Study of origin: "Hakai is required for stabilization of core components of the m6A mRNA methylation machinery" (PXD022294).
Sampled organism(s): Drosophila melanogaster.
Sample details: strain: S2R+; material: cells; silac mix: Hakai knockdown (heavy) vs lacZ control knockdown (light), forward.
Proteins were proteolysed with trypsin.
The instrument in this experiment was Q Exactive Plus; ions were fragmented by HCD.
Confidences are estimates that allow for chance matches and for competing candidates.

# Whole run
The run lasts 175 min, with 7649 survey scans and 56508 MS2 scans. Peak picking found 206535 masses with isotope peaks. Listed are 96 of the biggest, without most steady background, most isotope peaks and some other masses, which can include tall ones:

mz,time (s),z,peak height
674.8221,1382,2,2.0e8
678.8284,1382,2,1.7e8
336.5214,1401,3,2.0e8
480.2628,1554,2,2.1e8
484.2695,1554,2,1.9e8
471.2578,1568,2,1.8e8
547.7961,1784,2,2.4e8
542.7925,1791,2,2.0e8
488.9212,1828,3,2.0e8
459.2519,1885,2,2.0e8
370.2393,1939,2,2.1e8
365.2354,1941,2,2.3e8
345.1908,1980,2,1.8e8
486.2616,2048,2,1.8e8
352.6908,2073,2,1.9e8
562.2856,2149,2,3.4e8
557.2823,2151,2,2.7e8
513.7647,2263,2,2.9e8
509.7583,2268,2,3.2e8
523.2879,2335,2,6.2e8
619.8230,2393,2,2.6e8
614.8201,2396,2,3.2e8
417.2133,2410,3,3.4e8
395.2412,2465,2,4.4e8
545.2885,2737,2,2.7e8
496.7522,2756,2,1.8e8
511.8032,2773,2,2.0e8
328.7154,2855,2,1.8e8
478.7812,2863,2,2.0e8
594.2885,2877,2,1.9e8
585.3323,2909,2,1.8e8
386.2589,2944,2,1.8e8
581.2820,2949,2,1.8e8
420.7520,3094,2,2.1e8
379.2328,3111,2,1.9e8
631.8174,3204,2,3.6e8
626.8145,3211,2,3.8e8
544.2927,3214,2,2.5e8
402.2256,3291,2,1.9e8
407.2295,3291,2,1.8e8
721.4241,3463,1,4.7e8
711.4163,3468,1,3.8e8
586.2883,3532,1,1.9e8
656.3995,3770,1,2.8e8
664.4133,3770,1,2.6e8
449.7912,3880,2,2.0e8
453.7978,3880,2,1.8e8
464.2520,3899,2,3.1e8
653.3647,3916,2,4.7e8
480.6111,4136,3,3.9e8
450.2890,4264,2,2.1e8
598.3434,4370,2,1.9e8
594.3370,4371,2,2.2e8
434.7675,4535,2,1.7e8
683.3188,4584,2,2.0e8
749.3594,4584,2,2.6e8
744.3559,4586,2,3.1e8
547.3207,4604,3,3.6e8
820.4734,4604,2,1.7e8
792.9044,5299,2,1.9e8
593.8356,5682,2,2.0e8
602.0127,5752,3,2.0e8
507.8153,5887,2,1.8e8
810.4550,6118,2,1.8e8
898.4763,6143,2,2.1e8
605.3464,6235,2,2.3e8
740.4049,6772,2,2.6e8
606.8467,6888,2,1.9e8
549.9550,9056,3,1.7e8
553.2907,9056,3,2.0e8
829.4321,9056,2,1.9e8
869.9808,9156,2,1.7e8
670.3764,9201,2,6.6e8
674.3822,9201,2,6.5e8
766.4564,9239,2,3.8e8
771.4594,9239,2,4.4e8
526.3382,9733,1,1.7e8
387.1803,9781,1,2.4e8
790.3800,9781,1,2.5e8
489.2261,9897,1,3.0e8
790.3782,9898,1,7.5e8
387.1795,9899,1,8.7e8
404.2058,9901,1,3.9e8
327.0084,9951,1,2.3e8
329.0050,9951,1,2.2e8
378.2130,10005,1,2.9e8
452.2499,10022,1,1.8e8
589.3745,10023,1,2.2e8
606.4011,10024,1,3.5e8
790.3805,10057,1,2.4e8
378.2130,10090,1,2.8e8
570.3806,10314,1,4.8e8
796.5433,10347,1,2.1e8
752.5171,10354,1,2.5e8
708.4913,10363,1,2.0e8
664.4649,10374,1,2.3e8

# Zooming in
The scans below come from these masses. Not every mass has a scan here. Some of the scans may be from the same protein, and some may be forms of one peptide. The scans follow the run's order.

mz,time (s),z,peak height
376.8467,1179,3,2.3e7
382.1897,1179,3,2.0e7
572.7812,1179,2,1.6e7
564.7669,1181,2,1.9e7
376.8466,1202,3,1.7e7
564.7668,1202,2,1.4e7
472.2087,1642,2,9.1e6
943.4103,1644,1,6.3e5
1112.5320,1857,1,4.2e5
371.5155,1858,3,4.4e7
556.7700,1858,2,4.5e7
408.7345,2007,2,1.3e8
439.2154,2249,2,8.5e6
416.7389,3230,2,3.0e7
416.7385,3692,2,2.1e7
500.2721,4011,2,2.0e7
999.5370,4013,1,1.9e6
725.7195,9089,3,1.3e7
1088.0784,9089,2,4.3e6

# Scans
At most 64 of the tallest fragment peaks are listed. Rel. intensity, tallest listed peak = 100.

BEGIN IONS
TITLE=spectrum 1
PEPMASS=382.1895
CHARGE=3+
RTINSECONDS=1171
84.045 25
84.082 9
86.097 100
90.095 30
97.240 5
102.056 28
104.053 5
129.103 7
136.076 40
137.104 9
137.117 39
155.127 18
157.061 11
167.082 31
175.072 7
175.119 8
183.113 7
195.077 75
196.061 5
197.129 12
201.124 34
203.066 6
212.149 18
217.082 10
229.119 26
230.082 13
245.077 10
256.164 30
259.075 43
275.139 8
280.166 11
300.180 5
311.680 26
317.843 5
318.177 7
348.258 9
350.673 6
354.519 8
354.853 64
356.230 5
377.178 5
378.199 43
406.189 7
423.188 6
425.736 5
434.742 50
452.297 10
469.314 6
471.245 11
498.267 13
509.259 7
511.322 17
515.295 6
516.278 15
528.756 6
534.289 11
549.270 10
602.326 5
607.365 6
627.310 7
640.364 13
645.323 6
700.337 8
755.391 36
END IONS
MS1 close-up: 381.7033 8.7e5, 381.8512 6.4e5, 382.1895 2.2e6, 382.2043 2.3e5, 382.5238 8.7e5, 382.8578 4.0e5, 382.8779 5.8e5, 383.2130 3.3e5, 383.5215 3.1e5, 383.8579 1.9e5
Fragment matches: 155.127 is y1 +K[+8.0142], 212.149 is y2 +G, 348.258 is y3 +K[+8.0142], 511.322 is y4 +Y, 256.164 is y4++, 640.364 is y5 +E, 755.391 is y6 +D, 378.199 is y6++, 434.742 is y7++ +I, 137.117 is y1-H2O, 311.680 is y5-H2O++, 425.736 is y7-H2O++, 259.075 is b2-H2O, 102.056 is a1, 201.124 is internal ID-CO, 217.082 is internal DE-CO, 229.119 is internal ID, 245.077 is internal DE, 300.180 is internal YK[+8.0142], 84.045 is Imm-E-H2O, 86.097 is Imm-L/I, 104.053 is Imm-M, 136.076 is Imm-Y
Peptide candidates:
  EM[+15.9949]IDEYK[+8.0142]GK[+8.0142] - 0.99
Source protein: Fimbrin (Fim, O61604)

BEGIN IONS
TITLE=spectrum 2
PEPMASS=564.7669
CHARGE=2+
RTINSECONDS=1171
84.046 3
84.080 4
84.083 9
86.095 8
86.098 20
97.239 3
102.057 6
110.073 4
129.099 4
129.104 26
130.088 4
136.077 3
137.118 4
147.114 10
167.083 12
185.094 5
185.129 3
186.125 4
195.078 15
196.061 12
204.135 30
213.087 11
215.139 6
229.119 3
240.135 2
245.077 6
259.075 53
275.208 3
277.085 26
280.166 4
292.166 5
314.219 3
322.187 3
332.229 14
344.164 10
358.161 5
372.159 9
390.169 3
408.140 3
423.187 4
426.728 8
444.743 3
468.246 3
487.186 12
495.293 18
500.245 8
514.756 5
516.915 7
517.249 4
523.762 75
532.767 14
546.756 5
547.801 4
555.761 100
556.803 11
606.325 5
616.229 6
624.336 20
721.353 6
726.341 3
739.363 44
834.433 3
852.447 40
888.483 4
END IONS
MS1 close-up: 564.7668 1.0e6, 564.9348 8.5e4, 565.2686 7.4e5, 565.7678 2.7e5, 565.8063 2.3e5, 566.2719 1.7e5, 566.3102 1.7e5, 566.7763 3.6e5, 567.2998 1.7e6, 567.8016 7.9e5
Compared with scan 1, this peptide measures about 16.03 Da lighter. Shifted by that mass, divided by the ion's charge: scan 1's y3 to 332.229, y4 to 495.293, y5 to 624.336, y6 to 739.363, y7++ to 426.728.
Fragment matches: 147.114 is y1 +K, 204.135 is y2 +G, 332.229 is y3 +K, 495.293 is y4 +Y, 624.336 is y5 +E, 739.363 is y6 +D, 852.447 is y7 +I, 426.728 is y7++, 500.245 is y8++ +M[+15.9949], 277.085 is b2 +EM[+15.9949], 390.169 is b3 +I, 129.104 is y1-H2O, 130.088 is y1-NH3, 186.125 is y2-H2O, 314.219 is y3-H2O, 606.325 is y5-H2O, 721.353 is y6-H2O, 834.433 is y7-H2O, 468.246 is y8-CH4SO++, 213.087 is b2-CH4SO, 259.075 is b2-H2O, 372.159 is b3-H2O, 487.186 is b4-H2O, 616.229 is b5-H2O, 102.057 is a1, 532.767 is precursor-CH4SO++, 555.761 is precursor-H2O++, 229.119 is internal ID, 245.077 is internal DE, 292.166 is internal YK, 358.161 is internal IDE, 408.140 is internal DEY, 84.080 is Imm-K-NH3, 86.095 is Imm-L/I, 136.077 is Imm-Y
Peptide candidates:
  EM[+15.9949]IDEYKGK - 0.99
Source protein: Fimbrin (Fim, O61604)

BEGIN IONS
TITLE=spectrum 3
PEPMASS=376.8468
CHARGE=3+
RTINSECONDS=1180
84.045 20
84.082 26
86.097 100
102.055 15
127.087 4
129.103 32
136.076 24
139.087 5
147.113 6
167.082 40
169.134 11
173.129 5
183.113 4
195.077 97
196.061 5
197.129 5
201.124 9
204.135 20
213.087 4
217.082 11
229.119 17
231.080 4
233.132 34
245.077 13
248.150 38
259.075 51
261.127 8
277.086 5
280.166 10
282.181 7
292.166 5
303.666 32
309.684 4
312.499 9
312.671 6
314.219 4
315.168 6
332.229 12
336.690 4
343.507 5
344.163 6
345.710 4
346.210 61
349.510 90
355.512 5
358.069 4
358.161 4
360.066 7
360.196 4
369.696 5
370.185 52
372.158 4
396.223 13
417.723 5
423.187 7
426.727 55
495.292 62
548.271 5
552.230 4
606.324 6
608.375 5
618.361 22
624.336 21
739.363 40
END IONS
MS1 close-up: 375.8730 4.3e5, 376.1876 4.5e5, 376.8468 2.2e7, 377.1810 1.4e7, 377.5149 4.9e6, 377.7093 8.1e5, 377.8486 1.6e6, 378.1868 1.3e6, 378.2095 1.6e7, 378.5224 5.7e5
Same neutral mass as scan 2, in a different charge state and at about the same time. Recurring here: scan 2's b2, y1, y2, y3, y4, y5, y6 and y7++.
Fragment matches: 147.113 is y1 +K, 204.135 is y2 +G, 332.229 is y3 +K, 495.292 is y4 +Y, 248.150 is y4++, 624.336 is y5 +E, 312.671 is y5++, 739.363 is y6 +D, 370.185 is y6++, 426.727 is y7++ +I, 277.086 is b2 +EM[+15.9949], 129.103 is y1-H2O, 314.219 is y3-H2O, 606.324 is y5-H2O, 303.666 is y5-H2O++, 417.723 is y7-H2O++, 213.087 is b2-CH4SO, 259.075 is b2-H2O, 372.158 is b3-H2O, 102.055 is a1, 355.512 is precursor-CH4SO+++, 201.124 is internal ID-CO, 217.082 is internal DE-CO, 229.119 is internal ID, 233.132 is internal M[+15.9949]I-CO, 245.077 is internal DE, 261.127 is internal M[+15.9949]I, 292.166 is internal YK, 358.161 is internal IDE, 84.045 is Imm-E-H2O, 84.082 is Imm-K-NH3, 86.097 is Imm-L/I, 136.076 is Imm-Y
Peptide candidates:
  EM[+15.9949]IDEYKGK - 0.99
Source protein: Fimbrin (Fim, O61604)

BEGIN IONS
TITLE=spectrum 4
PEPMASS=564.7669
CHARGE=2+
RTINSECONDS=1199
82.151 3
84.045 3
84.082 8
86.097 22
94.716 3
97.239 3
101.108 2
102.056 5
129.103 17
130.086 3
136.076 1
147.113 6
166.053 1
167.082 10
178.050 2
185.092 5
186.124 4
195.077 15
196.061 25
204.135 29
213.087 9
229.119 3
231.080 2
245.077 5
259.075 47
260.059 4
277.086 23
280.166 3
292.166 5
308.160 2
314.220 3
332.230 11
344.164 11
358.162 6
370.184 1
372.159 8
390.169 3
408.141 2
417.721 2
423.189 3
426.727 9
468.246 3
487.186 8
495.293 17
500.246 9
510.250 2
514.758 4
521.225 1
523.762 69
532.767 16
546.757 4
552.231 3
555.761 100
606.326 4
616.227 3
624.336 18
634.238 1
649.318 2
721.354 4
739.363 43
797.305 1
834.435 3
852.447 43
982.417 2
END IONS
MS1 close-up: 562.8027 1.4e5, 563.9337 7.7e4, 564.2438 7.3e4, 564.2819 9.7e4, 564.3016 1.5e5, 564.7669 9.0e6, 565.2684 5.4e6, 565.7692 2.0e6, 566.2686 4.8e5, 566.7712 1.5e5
Same precursor as scan 2 and at about the same time. The peaks in common include scan 2's y2, y3, y4, y5, y6, y7, y7++ and y8++.
Fragment matches: 147.113 is y1 +K, 204.135 is y2 +G, 332.230 is y3 +K, 495.293 is y4 +Y, 624.336 is y5 +E, 739.363 is y6 +D, 370.184 is y6++, 852.447 is y7 +I, 426.727 is y7++, 500.246 is y8++ +M[+15.9949], 277.086 is b2 +EM[+15.9949], 390.169 is b3 +I, 634.238 is b5 +DE, 797.305 is b6 +Y, 982.417 is b8 +KG, 129.103 is y1-H2O, 130.086 is y1-NH3, 186.124 is y2-H2O, 314.220 is y3-H2O, 606.326 is y5-H2O, 721.354 is y6-H2O, 834.435 is y7-H2O, 417.721 is y7-H2O++, 468.246 is y8-CH4SO++, 213.087 is b2-CH4SO, 259.075 is b2-H2O, 372.159 is b3-H2O, 487.186 is b4-H2O, 616.227 is b5-H2O, 102.056 is a1, 532.767 is precursor-CH4SO++, 555.761 is precursor-H2O++, 229.119 is internal ID, 245.077 is internal DE, 292.166 is internal YK, 358.162 is internal IDE, 408.141 is internal DEY, 521.225 is internal IDEY, 84.045 is Imm-E-H2O, 84.082 is Imm-K-NH3, 86.097 is Imm-L/I, 101.108 is Imm-K, 136.076 is Imm-Y
Peptide candidates:
  EM[+15.9949]IDEYKGK - 0.99
Source protein: Fimbrin (Fim, O61604)

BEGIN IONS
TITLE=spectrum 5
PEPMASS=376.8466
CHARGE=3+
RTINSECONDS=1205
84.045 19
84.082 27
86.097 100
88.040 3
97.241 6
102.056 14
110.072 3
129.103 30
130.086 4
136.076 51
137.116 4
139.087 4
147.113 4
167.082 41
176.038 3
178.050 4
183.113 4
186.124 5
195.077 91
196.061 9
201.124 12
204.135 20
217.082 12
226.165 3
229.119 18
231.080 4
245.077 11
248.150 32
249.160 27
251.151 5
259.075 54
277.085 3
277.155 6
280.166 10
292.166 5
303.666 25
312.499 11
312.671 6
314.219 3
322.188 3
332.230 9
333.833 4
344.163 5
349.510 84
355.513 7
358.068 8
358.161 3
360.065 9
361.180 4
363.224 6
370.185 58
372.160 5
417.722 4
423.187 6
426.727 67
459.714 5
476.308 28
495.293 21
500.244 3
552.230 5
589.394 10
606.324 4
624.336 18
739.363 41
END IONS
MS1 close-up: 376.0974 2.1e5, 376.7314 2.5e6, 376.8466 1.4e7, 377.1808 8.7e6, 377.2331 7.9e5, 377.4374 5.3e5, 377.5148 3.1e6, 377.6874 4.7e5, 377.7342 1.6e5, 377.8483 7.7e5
The same precursor as scan 3 and at about the same time. Shared peaks include scan 3's y3, y4, y4++, y5, y5++, y6, y6++ and y7++.
Fragment matches: 147.113 is y1 +K, 204.135 is y2 +G, 332.230 is y3 +K, 495.293 is y4 +Y, 248.150 is y4++, 624.336 is y5 +E, 312.671 is y5++, 739.363 is y6 +D, 370.185 is y6++, 426.727 is y7++ +I, 500.244 is y8++ +M[+15.9949], 333.833 is y8+++, 277.085 is b2 +EM[+15.9949], 129.103 is y1-H2O, 130.086 is y1-NH3, 186.124 is y2-H2O, 314.219 is y3-H2O, 606.324 is y5-H2O, 303.666 is y5-H2O++, 361.180 is y6-H2O++, 417.722 is y7-H2O++, 259.075 is b2-H2O, 372.160 is b3-H2O, 102.056 is a1, 355.513 is precursor-CH4SO+++, 201.124 is internal ID-CO, 217.082 is internal DE-CO, 229.119 is internal ID, 245.077 is internal DE, 292.166 is internal YK, 358.161 is internal IDE, 84.045 is Imm-E-H2O, 84.082 is Imm-K-NH3, 86.097 is Imm-L/I, 88.040 is Imm-D, 136.076 is Imm-Y
Peptide candidates:
  EM[+15.9949]IDEYKGK - 0.99
Source protein: Fimbrin (Fim, O61604)

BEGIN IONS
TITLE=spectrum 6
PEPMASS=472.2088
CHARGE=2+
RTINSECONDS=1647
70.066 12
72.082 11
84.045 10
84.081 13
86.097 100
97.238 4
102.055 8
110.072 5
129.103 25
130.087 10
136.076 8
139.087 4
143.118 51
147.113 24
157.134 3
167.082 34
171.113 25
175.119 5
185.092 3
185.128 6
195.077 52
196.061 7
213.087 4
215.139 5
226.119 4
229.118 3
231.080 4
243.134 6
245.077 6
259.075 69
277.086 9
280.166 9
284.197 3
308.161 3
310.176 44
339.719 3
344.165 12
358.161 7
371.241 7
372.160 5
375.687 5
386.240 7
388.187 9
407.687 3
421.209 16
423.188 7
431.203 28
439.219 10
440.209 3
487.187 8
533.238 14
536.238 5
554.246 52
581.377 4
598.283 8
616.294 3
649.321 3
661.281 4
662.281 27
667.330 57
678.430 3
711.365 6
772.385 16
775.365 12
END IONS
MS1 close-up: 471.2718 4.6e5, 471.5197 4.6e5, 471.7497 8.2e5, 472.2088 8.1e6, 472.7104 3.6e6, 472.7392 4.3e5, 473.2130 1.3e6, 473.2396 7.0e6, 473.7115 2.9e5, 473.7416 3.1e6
Against scan 5, the neutral mass is about 185.11 Da lighter. Recurring here: that scan's b2 and y1. Shifted by that mass, divided by the ion's charge: that scan's y4 to 310.176 (y2 here), y5 to 439.219 (y3 here), y6 to 554.246 (y4 here), y8++ to 407.687 (y6++ here).
Fragment matches: 147.113 is y1 +K, 310.176 is y2 +Y, 439.219 is y3 +E, 554.246 is y4 +D, 667.330 is y5 +I, 407.687 is y6++ +M[+15.9949], 277.086 is b2 +EM[+15.9949], 129.103 is y1-H2O, 130.087 is y1-NH3, 421.209 is y3-H2O, 536.238 is y4-H2O, 649.321 is y5-H2O, 375.687 is y6-CH4SO++, 213.087 is b2-CH4SO, 259.075 is b2-H2O, 372.160 is b3-H2O, 487.187 is b4-H2O, 102.055 is a1, 440.209 is precursor-CH4SO++, 229.118 is internal ID, 245.077 is internal DE, 358.161 is internal IDE, 84.045 is Imm-E-H2O, 84.081 is Imm-K-NH3, 86.097 is Imm-L/I, 136.076 is Imm-Y
Peptide candidates:
  EM[+15.9949]IDEYK - 0.99
Source protein: Fimbrin (Fim, O61604)

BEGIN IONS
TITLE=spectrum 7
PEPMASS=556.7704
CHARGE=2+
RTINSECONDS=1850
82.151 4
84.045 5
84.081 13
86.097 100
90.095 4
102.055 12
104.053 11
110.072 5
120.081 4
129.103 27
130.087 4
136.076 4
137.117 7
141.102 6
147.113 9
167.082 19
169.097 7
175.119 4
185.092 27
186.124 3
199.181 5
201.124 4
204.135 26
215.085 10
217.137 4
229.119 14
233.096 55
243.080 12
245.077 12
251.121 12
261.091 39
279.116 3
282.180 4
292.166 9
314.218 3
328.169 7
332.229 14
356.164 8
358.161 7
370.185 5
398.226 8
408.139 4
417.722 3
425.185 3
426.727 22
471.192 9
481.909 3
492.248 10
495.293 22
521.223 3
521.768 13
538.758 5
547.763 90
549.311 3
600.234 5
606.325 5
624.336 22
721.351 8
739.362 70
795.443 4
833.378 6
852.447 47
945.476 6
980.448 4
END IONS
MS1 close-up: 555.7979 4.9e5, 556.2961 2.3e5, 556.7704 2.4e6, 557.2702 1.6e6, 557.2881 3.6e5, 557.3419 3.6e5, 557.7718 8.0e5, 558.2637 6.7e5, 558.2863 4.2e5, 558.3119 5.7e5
Relative to scan 5, this peptide measures about 15.99 Da lighter. Shared peaks include scan 5's y1, y2, y3, y4, y5, y6, y6++ and y7++. Shifted by that mass, divided by the ion's charge: scan 5's b2 to 261.091, y8++ to 492.248.
Fragment matches: 147.113 is y1 +K, 204.135 is y2 +G, 332.229 is y3 +K, 495.293 is y4 +Y, 624.336 is y5 +E, 739.362 is y6 +D, 370.185 is y6++, 852.447 is y7 +I, 426.727 is y7++, 492.248 is y8++ +M, 261.091 is b2 +EM, 129.103 is y1-H2O, 130.087 is y1-NH3, 186.124 is y2-H2O, 314.218 is y3-H2O, 606.325 is y5-H2O, 721.351 is y6-H2O, 417.722 is y7-H2O++, 243.080 is b2-H2O, 356.164 is b3-H2O, 471.192 is b4-H2O, 600.234 is b5-H2O, 102.055 is a1, 233.096 is a2, 547.763 is precursor-H2O++, 201.124 is internal ID-CO, 229.119 is internal ID, 245.077 is internal DE, 292.166 is internal YK, 358.161 is internal IDE, 408.139 is internal DEY, 521.223 is internal IDEY, 84.045 is Imm-E-H2O, 84.081 is Imm-K-NH3, 86.097 is Imm-L/I, 104.053 is Imm-M, 136.076 is Imm-Y
Peptide candidates:
  EMIDEYKGK - 0.99
Source protein: Fimbrin (Fim, O61604)

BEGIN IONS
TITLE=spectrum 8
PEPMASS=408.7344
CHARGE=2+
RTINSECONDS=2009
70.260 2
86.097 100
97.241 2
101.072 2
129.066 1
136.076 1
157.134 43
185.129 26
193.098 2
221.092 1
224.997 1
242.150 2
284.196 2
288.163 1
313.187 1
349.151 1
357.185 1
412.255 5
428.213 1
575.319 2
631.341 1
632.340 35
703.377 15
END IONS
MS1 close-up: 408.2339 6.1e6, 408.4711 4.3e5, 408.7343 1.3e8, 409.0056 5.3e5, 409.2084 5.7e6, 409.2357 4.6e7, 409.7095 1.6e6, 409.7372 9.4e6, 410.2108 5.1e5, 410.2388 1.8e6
Fragment matches: 284.196 is y2 +VR[+10.0083], 412.255 is y3 +Q, 575.319 is y4 +Y, 288.163 is y4++, 703.377 is y6 +AG, 185.129 is b2 +LA, 242.150 is b3 +G, 632.340 is b6 +YQV, 157.134 is a2, 129.066 is internal AG, 193.098 is internal GY-CO, 221.092 is internal GY, 349.151 is internal GYQ, 86.097 is Imm-L/I, 101.072 is Imm-Q, 136.076 is Imm-Y
Peptide candidates:
  LAGYQVR[+10.0083] - 0.99
Source protein: Fimbrin (Fim, O61604)

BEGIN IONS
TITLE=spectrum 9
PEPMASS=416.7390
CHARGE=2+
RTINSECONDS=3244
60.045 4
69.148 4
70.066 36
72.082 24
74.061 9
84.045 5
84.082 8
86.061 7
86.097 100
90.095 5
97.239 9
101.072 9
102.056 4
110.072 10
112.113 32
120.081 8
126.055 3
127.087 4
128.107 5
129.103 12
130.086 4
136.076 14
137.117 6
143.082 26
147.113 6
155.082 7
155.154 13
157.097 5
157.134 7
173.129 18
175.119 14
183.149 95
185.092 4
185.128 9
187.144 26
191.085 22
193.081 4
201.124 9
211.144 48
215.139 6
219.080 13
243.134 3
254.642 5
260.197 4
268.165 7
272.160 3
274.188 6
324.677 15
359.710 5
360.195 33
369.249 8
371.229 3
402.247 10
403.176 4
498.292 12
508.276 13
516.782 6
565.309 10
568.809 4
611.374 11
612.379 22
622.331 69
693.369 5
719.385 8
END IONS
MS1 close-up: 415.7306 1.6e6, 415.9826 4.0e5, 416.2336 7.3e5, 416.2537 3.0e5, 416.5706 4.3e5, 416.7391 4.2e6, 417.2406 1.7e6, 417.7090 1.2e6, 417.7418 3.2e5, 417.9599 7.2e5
Fragment matches: 175.119 is y1 +R, 274.188 is y2 +V, 402.247 is y3 +Q, 565.309 is y4 +Y, 622.331 is y5 +G, 693.369 is y6 +A, 211.144 is b2 +[+26.0157]-LA, 268.165 is b3 +G, 112.113 is a1, 183.149 is a2, 72.082 is Imm-V, 84.045 is Imm-Q-NH3, 86.097 is Imm-L/I, 101.072 is Imm-Q, 136.076 is Imm-Y
Peptide candidates:
  [+26.0157]-LAGYQVR - 0.70
Source protein: Fimbrin (Fim, O61604), if the peptide is right

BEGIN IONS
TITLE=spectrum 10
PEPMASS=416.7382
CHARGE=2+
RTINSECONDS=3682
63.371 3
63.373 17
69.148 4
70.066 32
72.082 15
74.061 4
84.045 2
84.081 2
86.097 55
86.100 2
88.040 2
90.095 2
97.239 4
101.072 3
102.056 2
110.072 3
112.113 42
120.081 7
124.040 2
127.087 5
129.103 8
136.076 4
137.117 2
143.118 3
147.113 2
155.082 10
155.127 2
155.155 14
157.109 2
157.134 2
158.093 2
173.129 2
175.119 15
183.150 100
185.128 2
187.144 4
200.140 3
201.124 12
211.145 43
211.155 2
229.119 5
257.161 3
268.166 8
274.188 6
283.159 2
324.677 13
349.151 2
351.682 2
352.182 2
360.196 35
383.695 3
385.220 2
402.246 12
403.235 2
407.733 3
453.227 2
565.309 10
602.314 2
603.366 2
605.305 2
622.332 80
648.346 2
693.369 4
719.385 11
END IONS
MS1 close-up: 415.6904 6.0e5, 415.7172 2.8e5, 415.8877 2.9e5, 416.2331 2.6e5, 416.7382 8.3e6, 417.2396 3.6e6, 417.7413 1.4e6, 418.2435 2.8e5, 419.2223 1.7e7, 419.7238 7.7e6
Fragment matches: no ion series assigned
Peptide candidates: unassigned

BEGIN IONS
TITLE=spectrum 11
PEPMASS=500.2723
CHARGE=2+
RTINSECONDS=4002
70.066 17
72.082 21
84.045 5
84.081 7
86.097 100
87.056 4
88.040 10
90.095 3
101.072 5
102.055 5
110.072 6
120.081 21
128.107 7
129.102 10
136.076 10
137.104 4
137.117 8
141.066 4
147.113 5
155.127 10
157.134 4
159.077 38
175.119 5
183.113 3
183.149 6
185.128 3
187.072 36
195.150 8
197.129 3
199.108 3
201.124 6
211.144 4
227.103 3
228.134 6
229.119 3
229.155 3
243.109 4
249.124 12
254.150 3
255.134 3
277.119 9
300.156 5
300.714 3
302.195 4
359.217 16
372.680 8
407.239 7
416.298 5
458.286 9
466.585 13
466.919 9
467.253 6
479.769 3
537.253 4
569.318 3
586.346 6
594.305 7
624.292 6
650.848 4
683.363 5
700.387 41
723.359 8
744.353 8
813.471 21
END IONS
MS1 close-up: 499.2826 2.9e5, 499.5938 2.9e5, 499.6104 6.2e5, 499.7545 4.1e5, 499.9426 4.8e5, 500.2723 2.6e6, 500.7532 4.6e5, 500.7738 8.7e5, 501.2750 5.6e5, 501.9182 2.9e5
Fragment matches: 155.127 is y1 +K[+8.0142], 302.195 is y2 +F, 359.217 is y3 +G, 458.286 is y4 +V, 586.346 is y5 +Q, 700.387 is y6 +N, 813.471 is y7 +L, 407.239 is y7++, 187.072 is b2 +DA, 300.156 is b3 +L, 137.117 is y1-H2O, 569.318 is y5-NH3, 683.363 is y6-NH3, 88.040 is a1, 159.077 is a2, 157.134 is internal AL-CO, 185.128 is internal AL, 228.134 is internal LN, 243.109 is internal NQ, 72.082 is Imm-V, 84.045 is Imm-Q-NH3, 86.097 is Imm-L/I, 87.056 is Imm-N, 101.072 is Imm-Q, 120.081 is Imm-F
Peptide candidates:
  DALNQVGFK[+8.0142] - 0.99
Source protein: Fimbrin (Fim, O61604)

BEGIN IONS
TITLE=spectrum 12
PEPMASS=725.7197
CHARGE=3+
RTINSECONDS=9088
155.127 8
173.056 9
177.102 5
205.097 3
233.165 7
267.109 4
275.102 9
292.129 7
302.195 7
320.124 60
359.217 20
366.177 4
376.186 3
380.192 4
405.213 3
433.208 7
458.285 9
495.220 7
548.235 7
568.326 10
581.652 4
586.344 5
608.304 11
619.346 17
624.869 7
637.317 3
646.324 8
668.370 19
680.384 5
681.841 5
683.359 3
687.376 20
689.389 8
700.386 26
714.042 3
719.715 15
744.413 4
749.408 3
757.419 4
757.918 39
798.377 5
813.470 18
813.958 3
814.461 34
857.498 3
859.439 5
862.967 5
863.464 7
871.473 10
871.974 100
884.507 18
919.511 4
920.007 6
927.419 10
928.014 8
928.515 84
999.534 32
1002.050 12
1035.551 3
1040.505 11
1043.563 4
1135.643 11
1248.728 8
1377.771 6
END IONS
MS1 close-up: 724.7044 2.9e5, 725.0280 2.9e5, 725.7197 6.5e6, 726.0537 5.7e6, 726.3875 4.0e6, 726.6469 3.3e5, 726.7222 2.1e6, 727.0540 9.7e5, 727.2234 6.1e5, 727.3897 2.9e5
Against scan 11, the neutral mass is about 1175.61 Da heavier. Shared peaks include scan 11's y1, y2, y3, y4, y5, y6 and y7.
Fragment matches: 155.127 is y1 +K[+8.0142], 302.195 is y2 +F, 359.217 is y3 +G, 458.285 is y4 +V, 586.344 is y5 +Q, 700.386 is y6 +N, 813.470 is y7 +L, 884.507 is y8 +A, 999.534 is y9 +D, 1135.643 is y10 +K[+8.0142], 568.326 is y10++, 1248.728 is y11 +L, 624.869 is y11++, 1377.771 is y12 +E, 689.389 is y12++, 757.918 is y13++ +H, 814.461 is y14++ +L, 871.974 is y15++ +D, 928.515 is y16++ +I, 619.346 is y16+++, 1002.050 is y17++ +F, 668.370 is y17+++, 687.376 is y18+++ +G, 173.056 is b2 +DG, 320.124 is b3 +F, 433.208 is b4 +I, 548.235 is b5 +D, 798.377 is b7 +LH, 927.419 is b8 +E, 1040.505 is b9 +L, 646.324 is b11++ +K[+8.0142]D, 681.841 is b12++ +A, 859.439 is b15++ +LNQ, 683.359 is y6-NH3, 680.384 is y12-H2O++, 749.408 is y13-NH3++, 862.967 is y15-H2O++, 863.464 is y15-NH3++, 919.511 is y16-H2O++, 920.007 is y16-NH3++, 637.317 is b11-H2O++, 292.129 is a3, 405.213 is a4, 719.715 is precursor-H2O+++, 177.102 is internal GF-CO, 205.097 is internal GF, 267.109 is internal HE, 366.177 is internal DLH, 376.186 is internal FID, 380.192 is internal LHE, 495.220 is internal DLHE
Peptide candidates:
  DGFIDLHELK[+8.0142]DALNQVGFK[+8.0142] - 0.99
Source protein: Fimbrin (Fim, O61604)

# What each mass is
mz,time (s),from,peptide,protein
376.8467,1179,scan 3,EM[+15.9949]IDEYKGK,Fim
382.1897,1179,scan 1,EM[+15.9949]IDEYK[+8.0142]GK[+8.0142],Fim
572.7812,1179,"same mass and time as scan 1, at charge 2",EM[+15.9949]IDEYK[+8.0142]GK[+8.0142],Fim
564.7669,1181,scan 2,EM[+15.9949]IDEYKGK,Fim
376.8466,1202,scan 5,EM[+15.9949]IDEYKGK,Fim
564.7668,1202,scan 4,EM[+15.9949]IDEYKGK,Fim
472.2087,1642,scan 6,EM[+15.9949]IDEYK,Fim
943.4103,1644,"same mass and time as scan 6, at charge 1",EM[+15.9949]IDEYK,Fim
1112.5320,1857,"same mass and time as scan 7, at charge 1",EMIDEYKGK,Fim
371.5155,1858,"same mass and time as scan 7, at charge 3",EMIDEYKGK,Fim
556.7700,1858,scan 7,EMIDEYKGK,Fim
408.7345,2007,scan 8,LAGYQVR[+10.0083],Fim
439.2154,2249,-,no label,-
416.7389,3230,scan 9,[+26.0157]-LAGYQVR (uncertain),"Fim, if the peptide is right"
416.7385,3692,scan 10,no label,-
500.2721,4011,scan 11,DALNQVGFK[+8.0142],Fim
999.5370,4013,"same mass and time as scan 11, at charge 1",DALNQVGFK[+8.0142],Fim
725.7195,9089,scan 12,DGFIDLHELK[+8.0142]DALNQVGFK[+8.0142],Fim
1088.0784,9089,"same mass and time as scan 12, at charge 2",DGFIDLHELK[+8.0142]DALNQVGFK[+8.0142],Fim

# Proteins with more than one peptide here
- Scans 1, 2, 3, 4, 5, 6, 7, 8, 11 and 12: 5 peptides of Fimbrin (Fim, O61604). These scans cover residues 31-65 of its 640 residues. Scan 9 may belong here too.